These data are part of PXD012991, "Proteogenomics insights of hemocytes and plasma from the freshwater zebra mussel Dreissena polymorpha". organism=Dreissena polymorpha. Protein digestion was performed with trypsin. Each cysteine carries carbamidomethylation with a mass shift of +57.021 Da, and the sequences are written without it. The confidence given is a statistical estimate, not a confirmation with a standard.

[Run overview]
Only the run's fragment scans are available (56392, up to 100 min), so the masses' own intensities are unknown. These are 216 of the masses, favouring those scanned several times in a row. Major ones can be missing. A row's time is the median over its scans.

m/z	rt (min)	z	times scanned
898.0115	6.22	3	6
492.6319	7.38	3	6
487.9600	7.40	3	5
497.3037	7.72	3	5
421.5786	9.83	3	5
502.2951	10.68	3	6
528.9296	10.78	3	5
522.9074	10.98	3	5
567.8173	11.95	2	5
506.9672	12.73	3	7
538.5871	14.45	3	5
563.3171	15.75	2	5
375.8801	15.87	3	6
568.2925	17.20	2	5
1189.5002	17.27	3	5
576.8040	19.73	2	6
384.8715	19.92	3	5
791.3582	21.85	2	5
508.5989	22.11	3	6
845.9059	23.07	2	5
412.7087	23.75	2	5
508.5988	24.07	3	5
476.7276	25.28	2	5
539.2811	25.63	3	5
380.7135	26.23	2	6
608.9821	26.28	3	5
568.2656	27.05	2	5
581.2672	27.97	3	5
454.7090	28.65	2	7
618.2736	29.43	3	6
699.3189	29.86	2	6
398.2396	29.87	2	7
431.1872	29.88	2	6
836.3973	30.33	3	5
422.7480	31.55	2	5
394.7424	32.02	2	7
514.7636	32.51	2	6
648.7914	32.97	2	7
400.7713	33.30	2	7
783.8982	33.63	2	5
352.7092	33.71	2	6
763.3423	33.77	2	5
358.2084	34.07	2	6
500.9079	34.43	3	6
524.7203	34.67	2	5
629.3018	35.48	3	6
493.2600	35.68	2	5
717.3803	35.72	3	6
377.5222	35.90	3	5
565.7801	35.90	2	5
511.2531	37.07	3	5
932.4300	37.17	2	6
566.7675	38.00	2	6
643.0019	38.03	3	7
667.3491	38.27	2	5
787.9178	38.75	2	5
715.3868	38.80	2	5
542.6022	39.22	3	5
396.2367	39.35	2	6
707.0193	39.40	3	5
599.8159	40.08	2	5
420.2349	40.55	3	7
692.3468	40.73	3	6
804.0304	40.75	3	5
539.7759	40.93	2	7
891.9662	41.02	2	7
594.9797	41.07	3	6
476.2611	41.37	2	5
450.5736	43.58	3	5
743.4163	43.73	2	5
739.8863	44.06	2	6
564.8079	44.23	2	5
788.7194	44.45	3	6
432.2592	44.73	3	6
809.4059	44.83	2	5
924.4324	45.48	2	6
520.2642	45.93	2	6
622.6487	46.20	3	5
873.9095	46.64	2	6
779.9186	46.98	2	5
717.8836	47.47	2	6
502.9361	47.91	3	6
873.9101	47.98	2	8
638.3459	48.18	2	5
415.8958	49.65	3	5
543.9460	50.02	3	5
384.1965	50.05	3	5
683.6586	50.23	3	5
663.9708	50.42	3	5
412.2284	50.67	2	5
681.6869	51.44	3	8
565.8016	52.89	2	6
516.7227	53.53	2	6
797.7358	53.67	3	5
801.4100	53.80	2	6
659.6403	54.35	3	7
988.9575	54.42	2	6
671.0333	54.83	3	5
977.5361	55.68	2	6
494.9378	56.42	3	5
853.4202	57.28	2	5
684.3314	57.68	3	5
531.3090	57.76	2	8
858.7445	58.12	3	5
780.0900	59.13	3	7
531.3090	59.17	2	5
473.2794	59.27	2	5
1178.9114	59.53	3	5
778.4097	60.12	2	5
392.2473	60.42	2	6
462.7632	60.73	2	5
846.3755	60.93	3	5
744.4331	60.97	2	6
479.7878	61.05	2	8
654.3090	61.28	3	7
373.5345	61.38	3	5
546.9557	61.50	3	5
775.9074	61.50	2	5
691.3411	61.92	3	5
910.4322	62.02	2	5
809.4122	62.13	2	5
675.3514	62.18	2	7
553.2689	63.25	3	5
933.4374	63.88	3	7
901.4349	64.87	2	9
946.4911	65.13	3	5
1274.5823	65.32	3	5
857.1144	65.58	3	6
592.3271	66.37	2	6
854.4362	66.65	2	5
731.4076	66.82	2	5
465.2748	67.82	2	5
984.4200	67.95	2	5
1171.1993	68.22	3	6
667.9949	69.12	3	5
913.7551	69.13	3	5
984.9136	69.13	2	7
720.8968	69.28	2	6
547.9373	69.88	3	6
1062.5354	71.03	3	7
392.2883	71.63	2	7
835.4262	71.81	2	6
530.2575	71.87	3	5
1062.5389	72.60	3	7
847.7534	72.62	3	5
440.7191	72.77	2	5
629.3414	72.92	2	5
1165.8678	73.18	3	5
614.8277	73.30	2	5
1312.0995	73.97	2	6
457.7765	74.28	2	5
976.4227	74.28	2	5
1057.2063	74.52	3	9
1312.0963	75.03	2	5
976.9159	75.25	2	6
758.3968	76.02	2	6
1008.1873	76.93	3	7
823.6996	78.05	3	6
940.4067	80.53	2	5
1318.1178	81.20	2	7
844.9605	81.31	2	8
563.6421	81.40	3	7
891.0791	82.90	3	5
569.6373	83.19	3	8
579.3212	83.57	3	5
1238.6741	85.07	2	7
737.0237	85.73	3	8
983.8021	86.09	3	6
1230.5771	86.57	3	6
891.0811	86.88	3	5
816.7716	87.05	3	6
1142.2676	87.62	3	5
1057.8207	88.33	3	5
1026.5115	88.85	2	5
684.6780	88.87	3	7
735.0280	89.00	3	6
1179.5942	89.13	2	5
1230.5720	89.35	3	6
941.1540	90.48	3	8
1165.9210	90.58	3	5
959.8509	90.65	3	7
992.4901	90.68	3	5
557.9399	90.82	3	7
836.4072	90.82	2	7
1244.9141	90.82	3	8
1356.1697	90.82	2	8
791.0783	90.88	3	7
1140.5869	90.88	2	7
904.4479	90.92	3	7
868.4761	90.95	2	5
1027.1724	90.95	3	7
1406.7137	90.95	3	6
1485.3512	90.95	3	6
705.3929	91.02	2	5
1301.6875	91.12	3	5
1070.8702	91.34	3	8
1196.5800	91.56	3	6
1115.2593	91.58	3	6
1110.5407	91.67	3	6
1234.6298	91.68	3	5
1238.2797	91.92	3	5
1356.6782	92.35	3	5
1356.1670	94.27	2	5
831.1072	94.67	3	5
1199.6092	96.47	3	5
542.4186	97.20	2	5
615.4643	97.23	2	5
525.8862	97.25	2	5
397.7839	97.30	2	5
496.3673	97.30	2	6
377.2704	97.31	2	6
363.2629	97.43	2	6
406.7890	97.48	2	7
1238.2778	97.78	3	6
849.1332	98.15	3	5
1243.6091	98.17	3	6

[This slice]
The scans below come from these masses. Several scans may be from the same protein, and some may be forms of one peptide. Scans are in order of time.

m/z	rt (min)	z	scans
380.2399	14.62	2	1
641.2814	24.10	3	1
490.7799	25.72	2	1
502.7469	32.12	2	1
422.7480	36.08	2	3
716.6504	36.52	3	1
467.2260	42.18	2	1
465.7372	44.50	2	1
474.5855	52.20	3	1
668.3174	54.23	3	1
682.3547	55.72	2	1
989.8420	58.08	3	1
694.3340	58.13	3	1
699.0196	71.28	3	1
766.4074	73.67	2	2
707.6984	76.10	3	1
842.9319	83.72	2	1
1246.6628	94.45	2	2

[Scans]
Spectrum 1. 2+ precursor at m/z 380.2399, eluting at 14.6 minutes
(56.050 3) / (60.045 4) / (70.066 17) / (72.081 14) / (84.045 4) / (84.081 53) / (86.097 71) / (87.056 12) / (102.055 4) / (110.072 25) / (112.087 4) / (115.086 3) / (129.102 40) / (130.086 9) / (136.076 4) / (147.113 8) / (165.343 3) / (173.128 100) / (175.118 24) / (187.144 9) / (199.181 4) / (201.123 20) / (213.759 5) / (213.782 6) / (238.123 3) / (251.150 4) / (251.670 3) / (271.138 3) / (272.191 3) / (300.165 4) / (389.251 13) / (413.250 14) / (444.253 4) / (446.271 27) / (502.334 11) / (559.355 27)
Fragment annotation: 72.081 -> V immonium | 84.081 -> K-NH3 immonium | 86.097 -> L/I immonium | 87.056 -> N immonium | 129.102 -> y1-H2O | 130.086 -> y1-NH3 | 147.113 -> y1 | 173.128 -> a2 | 201.123 -> b2 | 300.165 -> y3-H2O | 413.250 -> int. IKGN | 446.271 -> y4 | 559.355 -> y5
Best hit: TVIKGNK
Posterior probability: 0.50
Alternatives: SLIGAK(+43.01)K (0.10); something unlisted (0.40)
The fragments do not clearly separate these candidates.

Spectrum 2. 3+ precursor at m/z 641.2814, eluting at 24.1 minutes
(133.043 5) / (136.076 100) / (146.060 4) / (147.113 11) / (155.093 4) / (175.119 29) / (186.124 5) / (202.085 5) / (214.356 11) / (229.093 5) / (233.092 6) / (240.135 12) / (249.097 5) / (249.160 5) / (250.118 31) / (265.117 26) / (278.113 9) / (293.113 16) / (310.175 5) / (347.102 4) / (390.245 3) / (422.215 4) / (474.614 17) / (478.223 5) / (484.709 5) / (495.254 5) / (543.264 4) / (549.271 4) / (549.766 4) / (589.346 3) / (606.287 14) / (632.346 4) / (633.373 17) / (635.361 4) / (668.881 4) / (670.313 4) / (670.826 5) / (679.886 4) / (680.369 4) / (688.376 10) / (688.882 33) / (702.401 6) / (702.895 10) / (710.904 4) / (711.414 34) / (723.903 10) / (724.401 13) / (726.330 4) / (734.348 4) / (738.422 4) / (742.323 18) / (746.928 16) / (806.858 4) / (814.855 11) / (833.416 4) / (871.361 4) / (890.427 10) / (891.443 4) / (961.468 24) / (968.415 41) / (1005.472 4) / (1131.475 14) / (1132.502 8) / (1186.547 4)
Fragment annotation: 133.043 -> C(cam) immonium | 136.076 -> Y immonium | 175.119 -> y1 | 265.117 -> a2 | 293.113 -> b2 | 347.102 -> int. CEG | 478.223 -> y4 | 549.271 -> y5 | 549.766 -> y11 2+ | 606.287 -> y6 | 670.313 -> y14 2+ | 726.330 -> y15-NH3 2+ | 734.348 -> y7 | 814.855 -> y16 2+ | 961.468 -> y10
Best hit: YECEGPSHGGLQGASSER at M+1
Posterior probability: 0.99

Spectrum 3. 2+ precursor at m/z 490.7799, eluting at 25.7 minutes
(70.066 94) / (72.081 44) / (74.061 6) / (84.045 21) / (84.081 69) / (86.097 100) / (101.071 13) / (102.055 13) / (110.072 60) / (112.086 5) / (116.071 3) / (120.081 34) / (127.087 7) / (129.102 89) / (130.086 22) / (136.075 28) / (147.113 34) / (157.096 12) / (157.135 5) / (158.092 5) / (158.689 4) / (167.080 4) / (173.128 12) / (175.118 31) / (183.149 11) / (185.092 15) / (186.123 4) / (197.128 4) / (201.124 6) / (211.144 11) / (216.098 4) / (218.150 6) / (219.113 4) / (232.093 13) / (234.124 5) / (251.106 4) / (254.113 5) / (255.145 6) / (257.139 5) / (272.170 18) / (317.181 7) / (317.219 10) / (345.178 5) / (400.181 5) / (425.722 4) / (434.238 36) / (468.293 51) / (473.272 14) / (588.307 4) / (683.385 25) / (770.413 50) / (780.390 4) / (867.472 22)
Fragment annotation: 70.066 -> P immonium | 72.081 -> V immonium | 84.045 -> Q-NH3 immonium | 86.097 -> L/I immonium | 101.071 -> Q immonium | 112.086 -> R-NH3 immonium | 157.096 -> int. PS-CO | 158.092 -> y1-NH3 | 167.080 -> int. PS-H2O | 175.118 -> y1 | 183.149 -> a2 | 185.092 -> int. PS | 197.128 -> int. PV | 211.144 -> b2 | 216.098 -> int. SQ | 255.145 -> y2-NH3 | 272.170 -> y2 | 400.181 -> int. PSSQ | 425.722 -> y8-NH3 2+ | 434.238 -> y8 2+ | 468.293 -> y4 | 683.385 -> y6 | 770.413 -> y7 | 867.472 -> y8
Best hit: IPSSQPVPR
Posterior probability: 0.99

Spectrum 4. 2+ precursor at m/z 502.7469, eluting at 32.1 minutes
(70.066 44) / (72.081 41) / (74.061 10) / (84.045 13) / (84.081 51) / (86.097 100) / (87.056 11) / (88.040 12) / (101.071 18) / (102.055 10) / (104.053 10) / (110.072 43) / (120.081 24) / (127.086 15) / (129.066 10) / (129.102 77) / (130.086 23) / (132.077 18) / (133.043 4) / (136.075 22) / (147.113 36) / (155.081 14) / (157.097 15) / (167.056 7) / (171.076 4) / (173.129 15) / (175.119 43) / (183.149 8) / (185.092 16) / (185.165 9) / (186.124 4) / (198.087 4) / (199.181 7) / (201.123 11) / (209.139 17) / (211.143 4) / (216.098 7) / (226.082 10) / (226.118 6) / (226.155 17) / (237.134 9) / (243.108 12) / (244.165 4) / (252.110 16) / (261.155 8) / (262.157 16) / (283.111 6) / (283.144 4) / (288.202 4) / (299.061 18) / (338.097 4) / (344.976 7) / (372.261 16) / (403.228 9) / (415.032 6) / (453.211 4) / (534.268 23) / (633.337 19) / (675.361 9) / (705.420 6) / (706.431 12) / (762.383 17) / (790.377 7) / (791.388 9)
Fragment annotation: 72.081 -> V immonium | 84.045 -> E-H2O immonium | 86.097 -> L/I immonium | 87.056 -> a1 | 88.040 -> D immonium | 101.071 -> Q immonium | 102.055 -> E immonium | 104.053 -> M immonium | 175.119 -> y1 | 226.082 -> b2-NH3 | 243.108 -> b2 | 403.228 -> y3 | 453.211 -> b4-H2O | 534.268 -> y4 | 633.337 -> y5 | 762.383 -> y6
Best hit: NQEVMLDR
Posterior probability: 0.99

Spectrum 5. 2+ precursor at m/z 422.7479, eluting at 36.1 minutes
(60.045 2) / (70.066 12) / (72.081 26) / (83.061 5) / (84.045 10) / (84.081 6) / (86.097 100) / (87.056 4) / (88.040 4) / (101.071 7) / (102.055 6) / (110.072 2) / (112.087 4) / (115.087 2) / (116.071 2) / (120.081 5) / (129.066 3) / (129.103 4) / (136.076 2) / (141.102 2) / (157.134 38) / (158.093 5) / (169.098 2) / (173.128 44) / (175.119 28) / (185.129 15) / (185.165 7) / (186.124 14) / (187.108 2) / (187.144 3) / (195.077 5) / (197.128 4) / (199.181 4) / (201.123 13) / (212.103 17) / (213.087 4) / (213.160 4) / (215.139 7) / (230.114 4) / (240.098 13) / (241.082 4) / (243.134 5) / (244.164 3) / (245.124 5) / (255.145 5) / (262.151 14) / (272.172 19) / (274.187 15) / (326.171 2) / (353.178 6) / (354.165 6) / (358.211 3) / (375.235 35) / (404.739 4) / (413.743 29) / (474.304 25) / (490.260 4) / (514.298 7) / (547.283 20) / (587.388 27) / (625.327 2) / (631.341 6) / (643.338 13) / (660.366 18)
Fragment annotation: 60.045 -> S immonium | 72.081 -> V immonium | 84.045 -> E-H2O immonium | 86.097 -> L/I immonium | 101.071 -> a1 | 102.055 -> E immonium | 112.087 -> R-NH3 immonium | 158.093 -> y1-NH3 | 173.128 -> int. LS-CO | 175.119 -> y1 | 185.165 -> int. LV-CO | 201.123 -> int. LS | 213.160 -> int. LV | 215.139 -> int. EL-CO | 230.114 -> a2 | 240.098 -> b2-H2O | 241.082 -> b2-NH3 | 243.134 -> int. EL | 245.124 -> y2-NH3 | 262.151 -> y2 | 353.178 -> b3-H2O | 354.165 -> b3-NH3 | 358.211 -> y3-NH3 | 375.235 -> y3 | 413.743 -> p-H2O 2+ | 474.304 -> y4 | 587.388 -> y5
Best hit: QELVLSR
Posterior probability: 0.99

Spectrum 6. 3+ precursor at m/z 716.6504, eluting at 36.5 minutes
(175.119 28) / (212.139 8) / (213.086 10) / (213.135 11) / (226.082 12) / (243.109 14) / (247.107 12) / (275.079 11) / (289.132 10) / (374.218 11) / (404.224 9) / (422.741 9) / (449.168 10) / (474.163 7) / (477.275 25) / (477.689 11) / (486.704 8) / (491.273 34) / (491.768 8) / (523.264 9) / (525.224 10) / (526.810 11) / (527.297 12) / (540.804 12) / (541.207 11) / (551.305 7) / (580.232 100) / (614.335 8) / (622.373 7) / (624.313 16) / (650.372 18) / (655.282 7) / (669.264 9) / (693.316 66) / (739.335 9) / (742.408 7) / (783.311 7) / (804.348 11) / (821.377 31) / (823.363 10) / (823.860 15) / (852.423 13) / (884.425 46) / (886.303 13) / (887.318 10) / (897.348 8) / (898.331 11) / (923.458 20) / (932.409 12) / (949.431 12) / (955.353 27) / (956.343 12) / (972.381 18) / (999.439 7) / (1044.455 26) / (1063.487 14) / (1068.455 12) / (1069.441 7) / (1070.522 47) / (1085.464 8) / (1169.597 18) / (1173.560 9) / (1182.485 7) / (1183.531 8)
Fragment annotation: 175.119 -> y1 | 243.109 -> int. QN | 275.079 -> int. GGC | 289.132 -> y2-NH3 | 449.168 -> y3-NH3 | 477.689 -> b8-H2O 2+ | 541.207 -> b4-NH3 | 580.232 -> y5 | 655.282 -> b11-H2O 2+ | 669.264 -> b5-NH3 | 693.316 -> y6 | 783.311 -> b6-NH3 | 804.348 -> y7-NH3 | 821.377 -> y7 | 897.348 -> b7-H2O | 898.331 -> b7-NH3 | 932.409 -> y8-NH3 | 949.431 -> y8 | 955.353 -> b8-NH3 | 972.381 -> b8 | 1085.464 -> b9 | 1182.485 -> b10-NH3
Best hit: QYEHQNDGINQQLGGCMR
Posterior probability: 0.90
Looks chimeric with: KRHEVPPHVFAITDNAYR (3+), giving 523.264 -> y4 | 551.305 -> b4 | 650.372 -> b5 | 739.335 -> y6 | 852.423 -> y7 | 923.458 -> y8 | 1070.522 -> y9 | 1169.597 -> y10

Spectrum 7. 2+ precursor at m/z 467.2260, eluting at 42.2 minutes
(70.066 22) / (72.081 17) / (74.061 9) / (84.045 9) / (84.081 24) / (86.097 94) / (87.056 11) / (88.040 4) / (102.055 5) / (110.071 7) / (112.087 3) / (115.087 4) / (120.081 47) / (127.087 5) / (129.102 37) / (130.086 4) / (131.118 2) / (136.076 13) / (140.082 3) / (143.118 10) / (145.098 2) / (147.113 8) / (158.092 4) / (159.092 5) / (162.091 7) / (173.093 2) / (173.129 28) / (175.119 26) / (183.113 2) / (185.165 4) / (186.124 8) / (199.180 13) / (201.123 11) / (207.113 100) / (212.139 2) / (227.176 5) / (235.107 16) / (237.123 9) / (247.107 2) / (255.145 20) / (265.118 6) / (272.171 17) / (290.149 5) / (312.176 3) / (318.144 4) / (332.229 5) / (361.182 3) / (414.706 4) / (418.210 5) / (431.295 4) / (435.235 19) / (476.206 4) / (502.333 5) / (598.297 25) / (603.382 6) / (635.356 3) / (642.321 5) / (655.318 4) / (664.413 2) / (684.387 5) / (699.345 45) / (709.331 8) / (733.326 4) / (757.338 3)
Fragment annotation: 70.066 -> P immonium | 74.061 -> T immonium | 112.087 -> R-NH3 immonium | 120.081 -> F immonium | 136.076 -> Y immonium | 158.092 -> y1-NH3 | 175.119 -> y1 | 207.113 -> a2 | 235.107 -> b2 | 237.123 -> int. TY-CO | 247.107 -> int. TY-H2O | 255.145 -> y2-NH3 | 265.118 -> int. TY | 272.171 -> y2 | 318.144 -> b3-H2O | 414.706 -> y6-H2O 2+ | 418.210 -> y3-NH3 | 435.235 -> y3 | 598.297 -> y4 | 699.345 -> y5
Best hit: SFTYYPR
Posterior probability: 0.99

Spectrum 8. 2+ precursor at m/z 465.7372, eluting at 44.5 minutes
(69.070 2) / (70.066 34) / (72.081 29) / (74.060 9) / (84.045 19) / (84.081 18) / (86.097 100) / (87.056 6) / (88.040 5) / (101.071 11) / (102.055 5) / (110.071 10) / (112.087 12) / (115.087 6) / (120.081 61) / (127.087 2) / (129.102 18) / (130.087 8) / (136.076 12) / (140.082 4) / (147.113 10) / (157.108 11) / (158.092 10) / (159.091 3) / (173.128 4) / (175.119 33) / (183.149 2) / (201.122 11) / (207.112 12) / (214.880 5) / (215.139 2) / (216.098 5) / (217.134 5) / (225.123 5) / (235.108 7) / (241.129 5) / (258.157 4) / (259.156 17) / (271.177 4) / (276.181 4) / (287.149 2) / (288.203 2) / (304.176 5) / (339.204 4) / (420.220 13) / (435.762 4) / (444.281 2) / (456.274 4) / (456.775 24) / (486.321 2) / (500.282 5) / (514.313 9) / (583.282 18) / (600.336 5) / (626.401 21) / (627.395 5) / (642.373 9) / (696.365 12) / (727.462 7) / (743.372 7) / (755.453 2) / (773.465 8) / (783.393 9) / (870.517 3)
Fragment annotation: 86.097 -> L/I immonium | 112.087 -> R-NH3 immonium | 120.081 -> F immonium | 136.076 -> Y immonium | 157.108 -> y1-H2O | 158.092 -> y1-NH3 | 173.128 -> int. SL-CO | 175.119 -> y1 | 201.122 -> int. SL | 207.112 -> a2 | 235.108 -> b2 | 420.220 -> y4 | 583.282 -> y5 | 696.365 -> y6 | 783.393 -> y7
Best hit: FSLYSSAR
Posterior probability: 0.85
Alternatives: something unlisted (0.15)
Looks chimeric with: RFPLQLR (2+), giving 288.203 -> y2 | 304.176 -> b2 | 514.313 -> b4 | 626.401 -> y5 | 642.373 -> b5 | 755.453 -> b6 | 773.465 -> y6

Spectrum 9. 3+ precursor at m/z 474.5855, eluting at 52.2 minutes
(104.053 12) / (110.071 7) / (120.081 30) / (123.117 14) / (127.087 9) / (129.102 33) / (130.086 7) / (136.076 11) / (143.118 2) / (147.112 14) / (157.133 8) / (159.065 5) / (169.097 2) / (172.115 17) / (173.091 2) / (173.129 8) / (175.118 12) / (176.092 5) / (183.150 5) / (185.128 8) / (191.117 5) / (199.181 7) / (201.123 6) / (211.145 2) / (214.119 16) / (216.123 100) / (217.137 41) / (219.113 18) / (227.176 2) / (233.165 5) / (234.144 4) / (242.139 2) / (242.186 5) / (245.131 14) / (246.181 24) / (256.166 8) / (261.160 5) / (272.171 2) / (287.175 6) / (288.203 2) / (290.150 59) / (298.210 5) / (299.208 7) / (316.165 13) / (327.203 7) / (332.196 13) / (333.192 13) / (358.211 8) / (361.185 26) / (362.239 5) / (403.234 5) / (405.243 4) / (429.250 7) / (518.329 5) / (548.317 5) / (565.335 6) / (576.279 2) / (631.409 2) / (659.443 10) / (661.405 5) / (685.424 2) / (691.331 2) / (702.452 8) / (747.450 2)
Fragment annotation: -
Best hit: not identified

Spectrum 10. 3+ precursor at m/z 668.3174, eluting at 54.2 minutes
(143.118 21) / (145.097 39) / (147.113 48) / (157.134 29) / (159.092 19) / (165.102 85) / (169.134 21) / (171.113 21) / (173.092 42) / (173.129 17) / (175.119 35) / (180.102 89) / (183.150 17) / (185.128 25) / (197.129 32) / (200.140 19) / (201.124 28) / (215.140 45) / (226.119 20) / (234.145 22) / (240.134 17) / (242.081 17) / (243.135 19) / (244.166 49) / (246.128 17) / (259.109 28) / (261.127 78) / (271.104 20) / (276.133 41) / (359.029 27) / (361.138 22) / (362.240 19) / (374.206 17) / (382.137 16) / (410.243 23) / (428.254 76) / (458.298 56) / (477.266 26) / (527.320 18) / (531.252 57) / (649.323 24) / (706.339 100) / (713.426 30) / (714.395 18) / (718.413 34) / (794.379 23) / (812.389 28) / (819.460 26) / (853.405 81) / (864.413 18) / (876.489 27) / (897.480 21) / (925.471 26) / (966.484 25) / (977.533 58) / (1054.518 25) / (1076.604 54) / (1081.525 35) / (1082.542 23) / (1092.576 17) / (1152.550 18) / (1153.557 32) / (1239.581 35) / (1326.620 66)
Fragment annotation: 147.113 -> y1 | 234.145 -> y2 | 259.109 -> b2-NH3 | 276.133 -> b2 | 361.138 -> int. SSAD | 362.240 -> y3 | 477.266 -> y4 | 649.323 -> y6 | 706.339 -> y7 | 853.405 -> y8 | 864.413 -> y18 2+ | 966.484 -> y9 | 1081.525 -> y10 | 1152.550 -> y11 | 1239.581 -> y12 | 1326.620 -> y13
Best hit: FQGSSGISSADLFGGDDKSK
Posterior probability: 0.99
Looks chimeric with: IM(+15.99)VTYSVVPSPK (2+), giving 244.166 -> y2 | 261.127 -> b2 | 428.254 -> y4 | 527.320 -> y5 | 713.426 -> y7 | 876.489 -> y8 | 977.533 -> y9 | 1076.604 -> y10

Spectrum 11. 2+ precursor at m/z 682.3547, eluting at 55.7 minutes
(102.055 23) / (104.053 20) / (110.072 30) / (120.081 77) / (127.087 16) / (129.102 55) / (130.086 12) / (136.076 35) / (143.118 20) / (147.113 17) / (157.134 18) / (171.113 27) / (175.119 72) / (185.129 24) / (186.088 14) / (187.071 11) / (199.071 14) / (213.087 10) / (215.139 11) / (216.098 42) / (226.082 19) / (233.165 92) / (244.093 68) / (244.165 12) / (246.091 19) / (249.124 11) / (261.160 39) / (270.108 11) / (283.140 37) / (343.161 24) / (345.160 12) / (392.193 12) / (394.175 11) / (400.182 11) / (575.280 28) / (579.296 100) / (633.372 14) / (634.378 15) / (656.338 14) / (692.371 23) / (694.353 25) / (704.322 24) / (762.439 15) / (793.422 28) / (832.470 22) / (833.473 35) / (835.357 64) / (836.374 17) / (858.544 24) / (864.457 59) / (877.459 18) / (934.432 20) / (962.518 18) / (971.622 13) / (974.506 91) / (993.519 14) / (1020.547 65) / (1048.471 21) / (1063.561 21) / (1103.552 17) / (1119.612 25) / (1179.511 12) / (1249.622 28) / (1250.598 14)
Fragment annotation: 102.055 -> E immonium | 120.081 -> F immonium | 136.076 -> Y immonium | 175.119 -> y1 | 233.165 -> a2 | 261.160 -> b2 | 283.140 -> int. PGQ | 579.296 -> y5 | 692.371 -> y6 | 864.457 -> b8-H2O | 877.459 -> y8 | 974.506 -> y9 | 1103.552 -> y10
Best hit: FIEPGQIPSGYR
Posterior probability: 0.95
Looks chimeric with: NEVGVAVDGALYR (2+), giving 244.093 -> b2 | 343.161 -> b3 | 400.182 -> b4 | 694.353 -> y6 | 793.422 -> y7 | 1020.547 -> y10 | 1119.612 -> y11

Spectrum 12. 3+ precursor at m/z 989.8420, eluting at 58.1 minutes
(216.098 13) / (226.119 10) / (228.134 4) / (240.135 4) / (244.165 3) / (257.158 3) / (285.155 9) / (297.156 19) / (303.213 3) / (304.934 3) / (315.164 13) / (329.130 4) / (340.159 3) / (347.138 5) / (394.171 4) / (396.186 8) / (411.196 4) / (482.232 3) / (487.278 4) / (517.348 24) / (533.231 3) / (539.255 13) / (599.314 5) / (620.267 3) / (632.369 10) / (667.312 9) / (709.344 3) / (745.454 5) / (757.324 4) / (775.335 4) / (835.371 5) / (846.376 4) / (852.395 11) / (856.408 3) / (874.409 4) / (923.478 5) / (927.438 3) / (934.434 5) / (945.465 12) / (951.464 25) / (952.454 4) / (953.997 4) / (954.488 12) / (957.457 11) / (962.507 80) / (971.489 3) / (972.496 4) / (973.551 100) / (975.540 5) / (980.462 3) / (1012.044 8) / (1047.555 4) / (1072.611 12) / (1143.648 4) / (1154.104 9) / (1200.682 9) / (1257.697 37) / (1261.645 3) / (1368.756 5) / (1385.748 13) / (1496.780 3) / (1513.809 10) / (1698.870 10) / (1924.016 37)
Fragment annotation: 216.098 -> int. SQ | 226.119 -> int. PQ | 228.134 -> int. GVA | 285.155 -> int. GGVA | 297.156 -> b3-H2O | 303.213 -> y2 | 315.164 -> b3 | 329.130 -> int. SQM-H2O | 340.159 -> int. PQGG | 347.138 -> int. SQM | 411.196 -> int. PQGGA | 487.278 -> y8 2+ | 517.348 -> y4 | 533.231 -> b5 | 539.255 -> int. PQGGAQ | 632.369 -> y5 | 745.454 -> y6 | 757.324 -> b8-H2O | 775.335 -> b8 | 856.408 -> b9-H2O | 874.409 -> b9 | 927.438 -> b10-H2O | 953.997 -> y19-NH3 2+ | 962.507 -> y19 2+ | 973.551 -> y8 | 1012.044 -> y20 2+ | 1047.555 -> y21 2+ | 1072.611 -> y9 | 1143.648 -> y10 | 1154.104 -> y24 2+ | 1200.682 -> y11 | 1257.697 -> y12 | 1261.645 -> y26 2+ | 1385.748 -> y13 | 1496.780 -> y14-NH3 | 1513.809 -> y14 | 1698.870 -> y17 | 1924.016 -> y19
Best hit: VSQMSQGGVAVPQGGAQQGGAVPMIDTIKR
Posterior probability: 0.99

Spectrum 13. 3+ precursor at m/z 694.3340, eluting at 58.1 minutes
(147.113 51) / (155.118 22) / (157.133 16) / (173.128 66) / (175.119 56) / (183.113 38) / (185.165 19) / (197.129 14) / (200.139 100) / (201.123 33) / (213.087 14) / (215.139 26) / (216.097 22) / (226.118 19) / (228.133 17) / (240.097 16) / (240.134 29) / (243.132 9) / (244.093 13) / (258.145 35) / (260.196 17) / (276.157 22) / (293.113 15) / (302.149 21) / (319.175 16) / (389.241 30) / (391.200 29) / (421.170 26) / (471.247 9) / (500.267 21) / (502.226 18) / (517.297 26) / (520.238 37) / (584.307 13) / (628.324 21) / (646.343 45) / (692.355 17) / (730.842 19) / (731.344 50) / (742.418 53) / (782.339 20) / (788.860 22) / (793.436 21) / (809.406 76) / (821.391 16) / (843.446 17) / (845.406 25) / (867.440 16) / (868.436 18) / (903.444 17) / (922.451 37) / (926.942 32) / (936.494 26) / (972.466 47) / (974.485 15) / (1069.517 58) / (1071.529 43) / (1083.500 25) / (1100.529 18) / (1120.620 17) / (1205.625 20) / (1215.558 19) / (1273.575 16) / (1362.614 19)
Fragment annotation: 147.113 -> y1 | 183.113 -> b2-NH3 | 200.139 -> b2 | 258.145 -> y2-H2O | 276.157 -> y2 | 389.241 -> y3 | 391.200 -> int. KFD | 421.170 -> int. YEQ | 500.267 -> y4-NH3 | 517.297 -> y4 | 520.238 -> int. FDKE | 628.324 -> y5-H2O | 646.343 -> y5 | 809.406 -> y6 | 972.466 -> y7 | 1083.500 -> y8-NH3 | 1100.529 -> y8 | 1215.558 -> y9 | 1362.614 -> y10
Best hit: AKFDKEFDQYYEQLEK
Posterior probability: 0.99

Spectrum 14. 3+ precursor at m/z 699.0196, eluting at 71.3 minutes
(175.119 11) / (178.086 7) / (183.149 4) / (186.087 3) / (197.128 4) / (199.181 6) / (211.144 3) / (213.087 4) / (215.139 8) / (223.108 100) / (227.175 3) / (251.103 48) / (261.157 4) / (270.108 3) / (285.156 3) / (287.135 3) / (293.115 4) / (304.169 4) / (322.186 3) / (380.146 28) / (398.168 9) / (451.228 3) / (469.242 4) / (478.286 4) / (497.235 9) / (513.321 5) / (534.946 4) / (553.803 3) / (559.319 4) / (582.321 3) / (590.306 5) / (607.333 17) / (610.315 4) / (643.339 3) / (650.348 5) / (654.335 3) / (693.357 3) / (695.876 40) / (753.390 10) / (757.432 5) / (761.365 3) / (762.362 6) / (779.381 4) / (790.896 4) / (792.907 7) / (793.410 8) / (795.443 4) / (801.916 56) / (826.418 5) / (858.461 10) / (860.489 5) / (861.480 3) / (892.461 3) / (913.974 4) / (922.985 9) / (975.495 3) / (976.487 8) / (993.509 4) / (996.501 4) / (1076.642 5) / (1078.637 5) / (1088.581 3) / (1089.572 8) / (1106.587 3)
Fragment annotation: -
Best hit: unidentified

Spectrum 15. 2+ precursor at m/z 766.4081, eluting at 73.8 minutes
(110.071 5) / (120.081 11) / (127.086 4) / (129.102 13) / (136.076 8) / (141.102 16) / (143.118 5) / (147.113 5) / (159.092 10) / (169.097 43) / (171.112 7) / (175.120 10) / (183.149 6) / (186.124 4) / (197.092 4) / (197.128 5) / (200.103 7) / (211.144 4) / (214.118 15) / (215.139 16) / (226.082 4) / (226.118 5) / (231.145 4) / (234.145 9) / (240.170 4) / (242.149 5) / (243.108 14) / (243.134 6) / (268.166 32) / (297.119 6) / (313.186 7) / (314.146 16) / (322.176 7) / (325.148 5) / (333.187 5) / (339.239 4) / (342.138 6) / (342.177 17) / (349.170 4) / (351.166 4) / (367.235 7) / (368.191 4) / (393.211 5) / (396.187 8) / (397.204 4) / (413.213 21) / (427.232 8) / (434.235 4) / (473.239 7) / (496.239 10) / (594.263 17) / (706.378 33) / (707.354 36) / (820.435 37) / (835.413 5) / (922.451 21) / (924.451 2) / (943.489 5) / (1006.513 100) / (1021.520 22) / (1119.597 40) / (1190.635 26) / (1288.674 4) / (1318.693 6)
Fragment annotation: 120.081 -> F immonium | 129.102 -> y1-H2O | 147.113 -> y1 | 215.139 -> a2 | 234.145 -> y2 | 243.134 -> b2 | 322.176 -> b3-H2O | 349.170 -> y3 | 393.211 -> b4-H2O | 496.239 -> y4 | 706.378 -> y6 | 835.413 -> y7 | 922.451 -> y8 | 1021.520 -> y9 | 1288.674 -> y12
Best hit: ELPAVVSEPIFDSK at M+1
Posterior probability: 0.99

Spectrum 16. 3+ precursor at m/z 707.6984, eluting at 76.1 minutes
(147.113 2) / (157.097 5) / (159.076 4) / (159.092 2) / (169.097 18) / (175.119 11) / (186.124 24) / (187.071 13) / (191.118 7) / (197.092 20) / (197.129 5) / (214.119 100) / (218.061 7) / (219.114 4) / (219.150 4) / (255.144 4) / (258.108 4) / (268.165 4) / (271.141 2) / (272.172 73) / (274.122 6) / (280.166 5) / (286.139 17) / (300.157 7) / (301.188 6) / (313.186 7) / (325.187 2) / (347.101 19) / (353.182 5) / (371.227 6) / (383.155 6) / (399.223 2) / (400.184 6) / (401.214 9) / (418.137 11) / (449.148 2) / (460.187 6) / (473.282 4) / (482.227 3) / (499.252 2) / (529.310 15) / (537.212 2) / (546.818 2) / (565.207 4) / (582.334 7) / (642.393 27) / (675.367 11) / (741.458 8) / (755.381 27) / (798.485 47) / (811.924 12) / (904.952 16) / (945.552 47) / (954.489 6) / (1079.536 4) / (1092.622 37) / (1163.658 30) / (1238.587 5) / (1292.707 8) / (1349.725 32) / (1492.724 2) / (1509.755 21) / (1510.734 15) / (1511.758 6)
Fragment annotation: 157.097 -> int. VG | 159.076 -> int. GE-CO | 175.119 -> y1 | 186.124 -> a2 | 187.071 -> int. GE | 191.118 -> int. AF-CO | 197.092 -> b2-NH3 | 214.119 -> b2 | 218.061 -> int. CG | 219.114 -> int. AF | 255.144 -> y2-NH3 | 258.108 -> int. GEA | 271.141 -> int. NVG | 272.172 -> y2 | 274.122 -> int. IC | 286.139 -> int. VGE | 300.157 -> int. GEI | 313.186 -> b3 | 347.101 -> int. CGE | 353.182 -> b4-NH3 | 371.227 -> int. LKE | 399.223 -> int. VGEI | 400.184 -> int. NVGE | 401.214 -> y3 | 418.137 -> int. CGEA | 460.187 -> int. GEIC | 473.282 -> y8 2+ | 482.227 -> b5-NH3 | 499.252 -> b5 | 529.310 -> y4 | 546.818 -> y9 2+ | 582.334 -> y10 2+ | 642.393 -> y5 | 675.367 -> y12 2+ | 741.458 -> y6 | 755.381 -> y13 2+ | 798.485 -> y7 | 811.924 -> y14 2+ | 904.952 -> y16 2+ | 945.552 -> y8 | 954.489 -> y17 2+ | 1092.622 -> y9 | 1163.658 -> y10 | 1292.707 -> y11 | 1349.725 -> y12 | 1492.724 -> y13-NH3 | 1509.755 -> y13
Best hit: VNVGEICGEAFFGVLKEPR
Posterior probability: 0.99

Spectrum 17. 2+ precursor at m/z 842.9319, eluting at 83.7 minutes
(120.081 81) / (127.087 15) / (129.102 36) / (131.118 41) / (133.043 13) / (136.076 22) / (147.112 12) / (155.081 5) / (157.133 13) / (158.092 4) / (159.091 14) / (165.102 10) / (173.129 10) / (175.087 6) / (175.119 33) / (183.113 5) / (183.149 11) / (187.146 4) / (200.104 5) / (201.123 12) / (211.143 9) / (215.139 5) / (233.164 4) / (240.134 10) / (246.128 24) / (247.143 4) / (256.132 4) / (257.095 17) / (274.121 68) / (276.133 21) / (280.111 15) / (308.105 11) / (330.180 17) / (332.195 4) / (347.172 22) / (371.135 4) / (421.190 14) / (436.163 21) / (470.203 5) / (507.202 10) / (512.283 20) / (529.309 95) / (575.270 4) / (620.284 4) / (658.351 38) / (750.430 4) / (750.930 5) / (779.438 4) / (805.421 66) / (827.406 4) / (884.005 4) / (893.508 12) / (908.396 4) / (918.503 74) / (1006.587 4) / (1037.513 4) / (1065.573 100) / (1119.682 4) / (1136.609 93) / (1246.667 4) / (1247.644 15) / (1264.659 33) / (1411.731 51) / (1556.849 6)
Fragment annotation: 120.081 -> F immonium | 133.043 -> C(cam) immonium | 158.092 -> y1-NH3 | 175.119 -> y1 | 200.104 -> int. QA | 246.128 -> a2 | 274.121 -> b2 | 276.133 -> int. FQ | 280.111 -> int. CF-CO | 308.105 -> int. CF | 332.195 -> int. AFL | 347.172 -> int. FQA | 421.190 -> b3 | 436.163 -> int. CFQ | 507.202 -> int. CFQA | 512.283 -> y5-NH3 | 529.309 -> y5 | 620.284 -> b5 | 658.351 -> y6 | 805.421 -> y7 | 918.503 -> y8 | 1065.573 -> y9 | 1136.609 -> y10 | 1246.667 -> y11-H2O | 1247.644 -> y11-NH3 | 1264.659 -> y11 | 1411.731 -> y12
Best hit: LCFQAFLFEPSGLR
Posterior probability: 0.99

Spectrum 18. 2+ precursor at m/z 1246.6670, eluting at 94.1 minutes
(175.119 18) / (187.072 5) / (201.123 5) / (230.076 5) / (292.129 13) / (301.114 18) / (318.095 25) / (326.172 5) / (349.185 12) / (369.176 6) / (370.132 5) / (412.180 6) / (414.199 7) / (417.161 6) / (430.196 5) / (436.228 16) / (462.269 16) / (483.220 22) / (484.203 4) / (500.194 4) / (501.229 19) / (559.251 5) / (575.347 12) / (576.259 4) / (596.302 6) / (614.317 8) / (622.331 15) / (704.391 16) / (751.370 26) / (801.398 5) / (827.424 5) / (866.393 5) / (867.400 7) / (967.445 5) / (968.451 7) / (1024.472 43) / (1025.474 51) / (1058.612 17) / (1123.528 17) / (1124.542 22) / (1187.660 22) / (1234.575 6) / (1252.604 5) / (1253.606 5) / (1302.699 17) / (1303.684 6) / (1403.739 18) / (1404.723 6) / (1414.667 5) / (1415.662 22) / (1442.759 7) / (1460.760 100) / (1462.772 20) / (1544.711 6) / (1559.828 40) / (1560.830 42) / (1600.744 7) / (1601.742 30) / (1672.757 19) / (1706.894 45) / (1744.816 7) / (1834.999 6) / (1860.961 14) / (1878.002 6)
Fragment annotation: -
Best hit: unassigned

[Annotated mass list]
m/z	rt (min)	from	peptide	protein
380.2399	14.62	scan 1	TVIKGNK (uncertain)	-
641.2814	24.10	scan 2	YECEGPSHGGLQGASSER at M+1	RHD domain-containing protein (A0A9D4LVX5)
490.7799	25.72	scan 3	IPSSQPVPR	HMG box domain-containing protein (A0A9D4JNE9)
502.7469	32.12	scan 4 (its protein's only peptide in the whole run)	NQEVMLDR	Plasminogen receptor (KT) (A0A9D4BJN7) (rests on one peptide)
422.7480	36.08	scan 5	QELVLSR	L-type lectin-like domain-containing protein (A0A9D4JGT0)
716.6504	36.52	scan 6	QYEHQNDGINQQLGGCMR	L-type lectin-like domain-containing protein (A0A9D4JGT0)
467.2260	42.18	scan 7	SFTYYPR	RHD domain-containing protein (A0A9D4LVX5)
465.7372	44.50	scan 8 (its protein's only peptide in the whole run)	FSLYSSAR	Nucleoporin Nup133/Nup155-like C-terminal domain-containing protein (A0A9D4R583) (rests on one peptide)
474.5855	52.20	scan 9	unknown	-
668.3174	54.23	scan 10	FQGSSGISSADLFGGDDKSK	Arf-GAP domain-containing protein (A0A9D4CK80)
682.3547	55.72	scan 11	FIEPGQIPSGYR	HMG box domain-containing protein (A0A9D4JNE9)
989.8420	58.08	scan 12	VSQMSQGGVAVPQGGAQQGGAVPMIDTIKR	L-type lectin-like domain-containing protein (A0A9D4JGT0)
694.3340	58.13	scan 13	AKFDKEFDQYYEQLEK	L-type lectin-like domain-containing protein (A0A9D4JGT0)
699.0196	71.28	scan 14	unknown	-
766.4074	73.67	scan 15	ELPAVVSEPIFDSK at M+1	RHD domain-containing protein (A0A9D4LVX5)
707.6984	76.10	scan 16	VNVGEICGEAFFGVLKEPR	MARVEL domain-containing protein (A0A9D4MP70)
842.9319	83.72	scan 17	LCFQAFLFEPSGLR	RHD domain-containing protein (A0A9D4LVX5)
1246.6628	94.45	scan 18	unknown	-

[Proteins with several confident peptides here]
- Scans 2, 7, 15 and 17: 4 peptides of RHD domain-containing protein (DPMN_026816, A0A9D4LVX5). These scans cover residues 61-78, 205-232 and 336-342 of its 1347 residues.
- Scans 3 and 11: 2 peptides of HMG box domain-containing protein (DPMN_118337, A0A9D4JNE9). These scans cover residues 157-168 and 624-632 of its 716 residues.
- Scans 5, 6, 12 and 13: 4 peptides of L-type lectin-like domain-containing protein (DPMN_140559, A0A9D4JGT0). These scans cover residues 159-176, 268-283 and 342-378 of its 509 residues.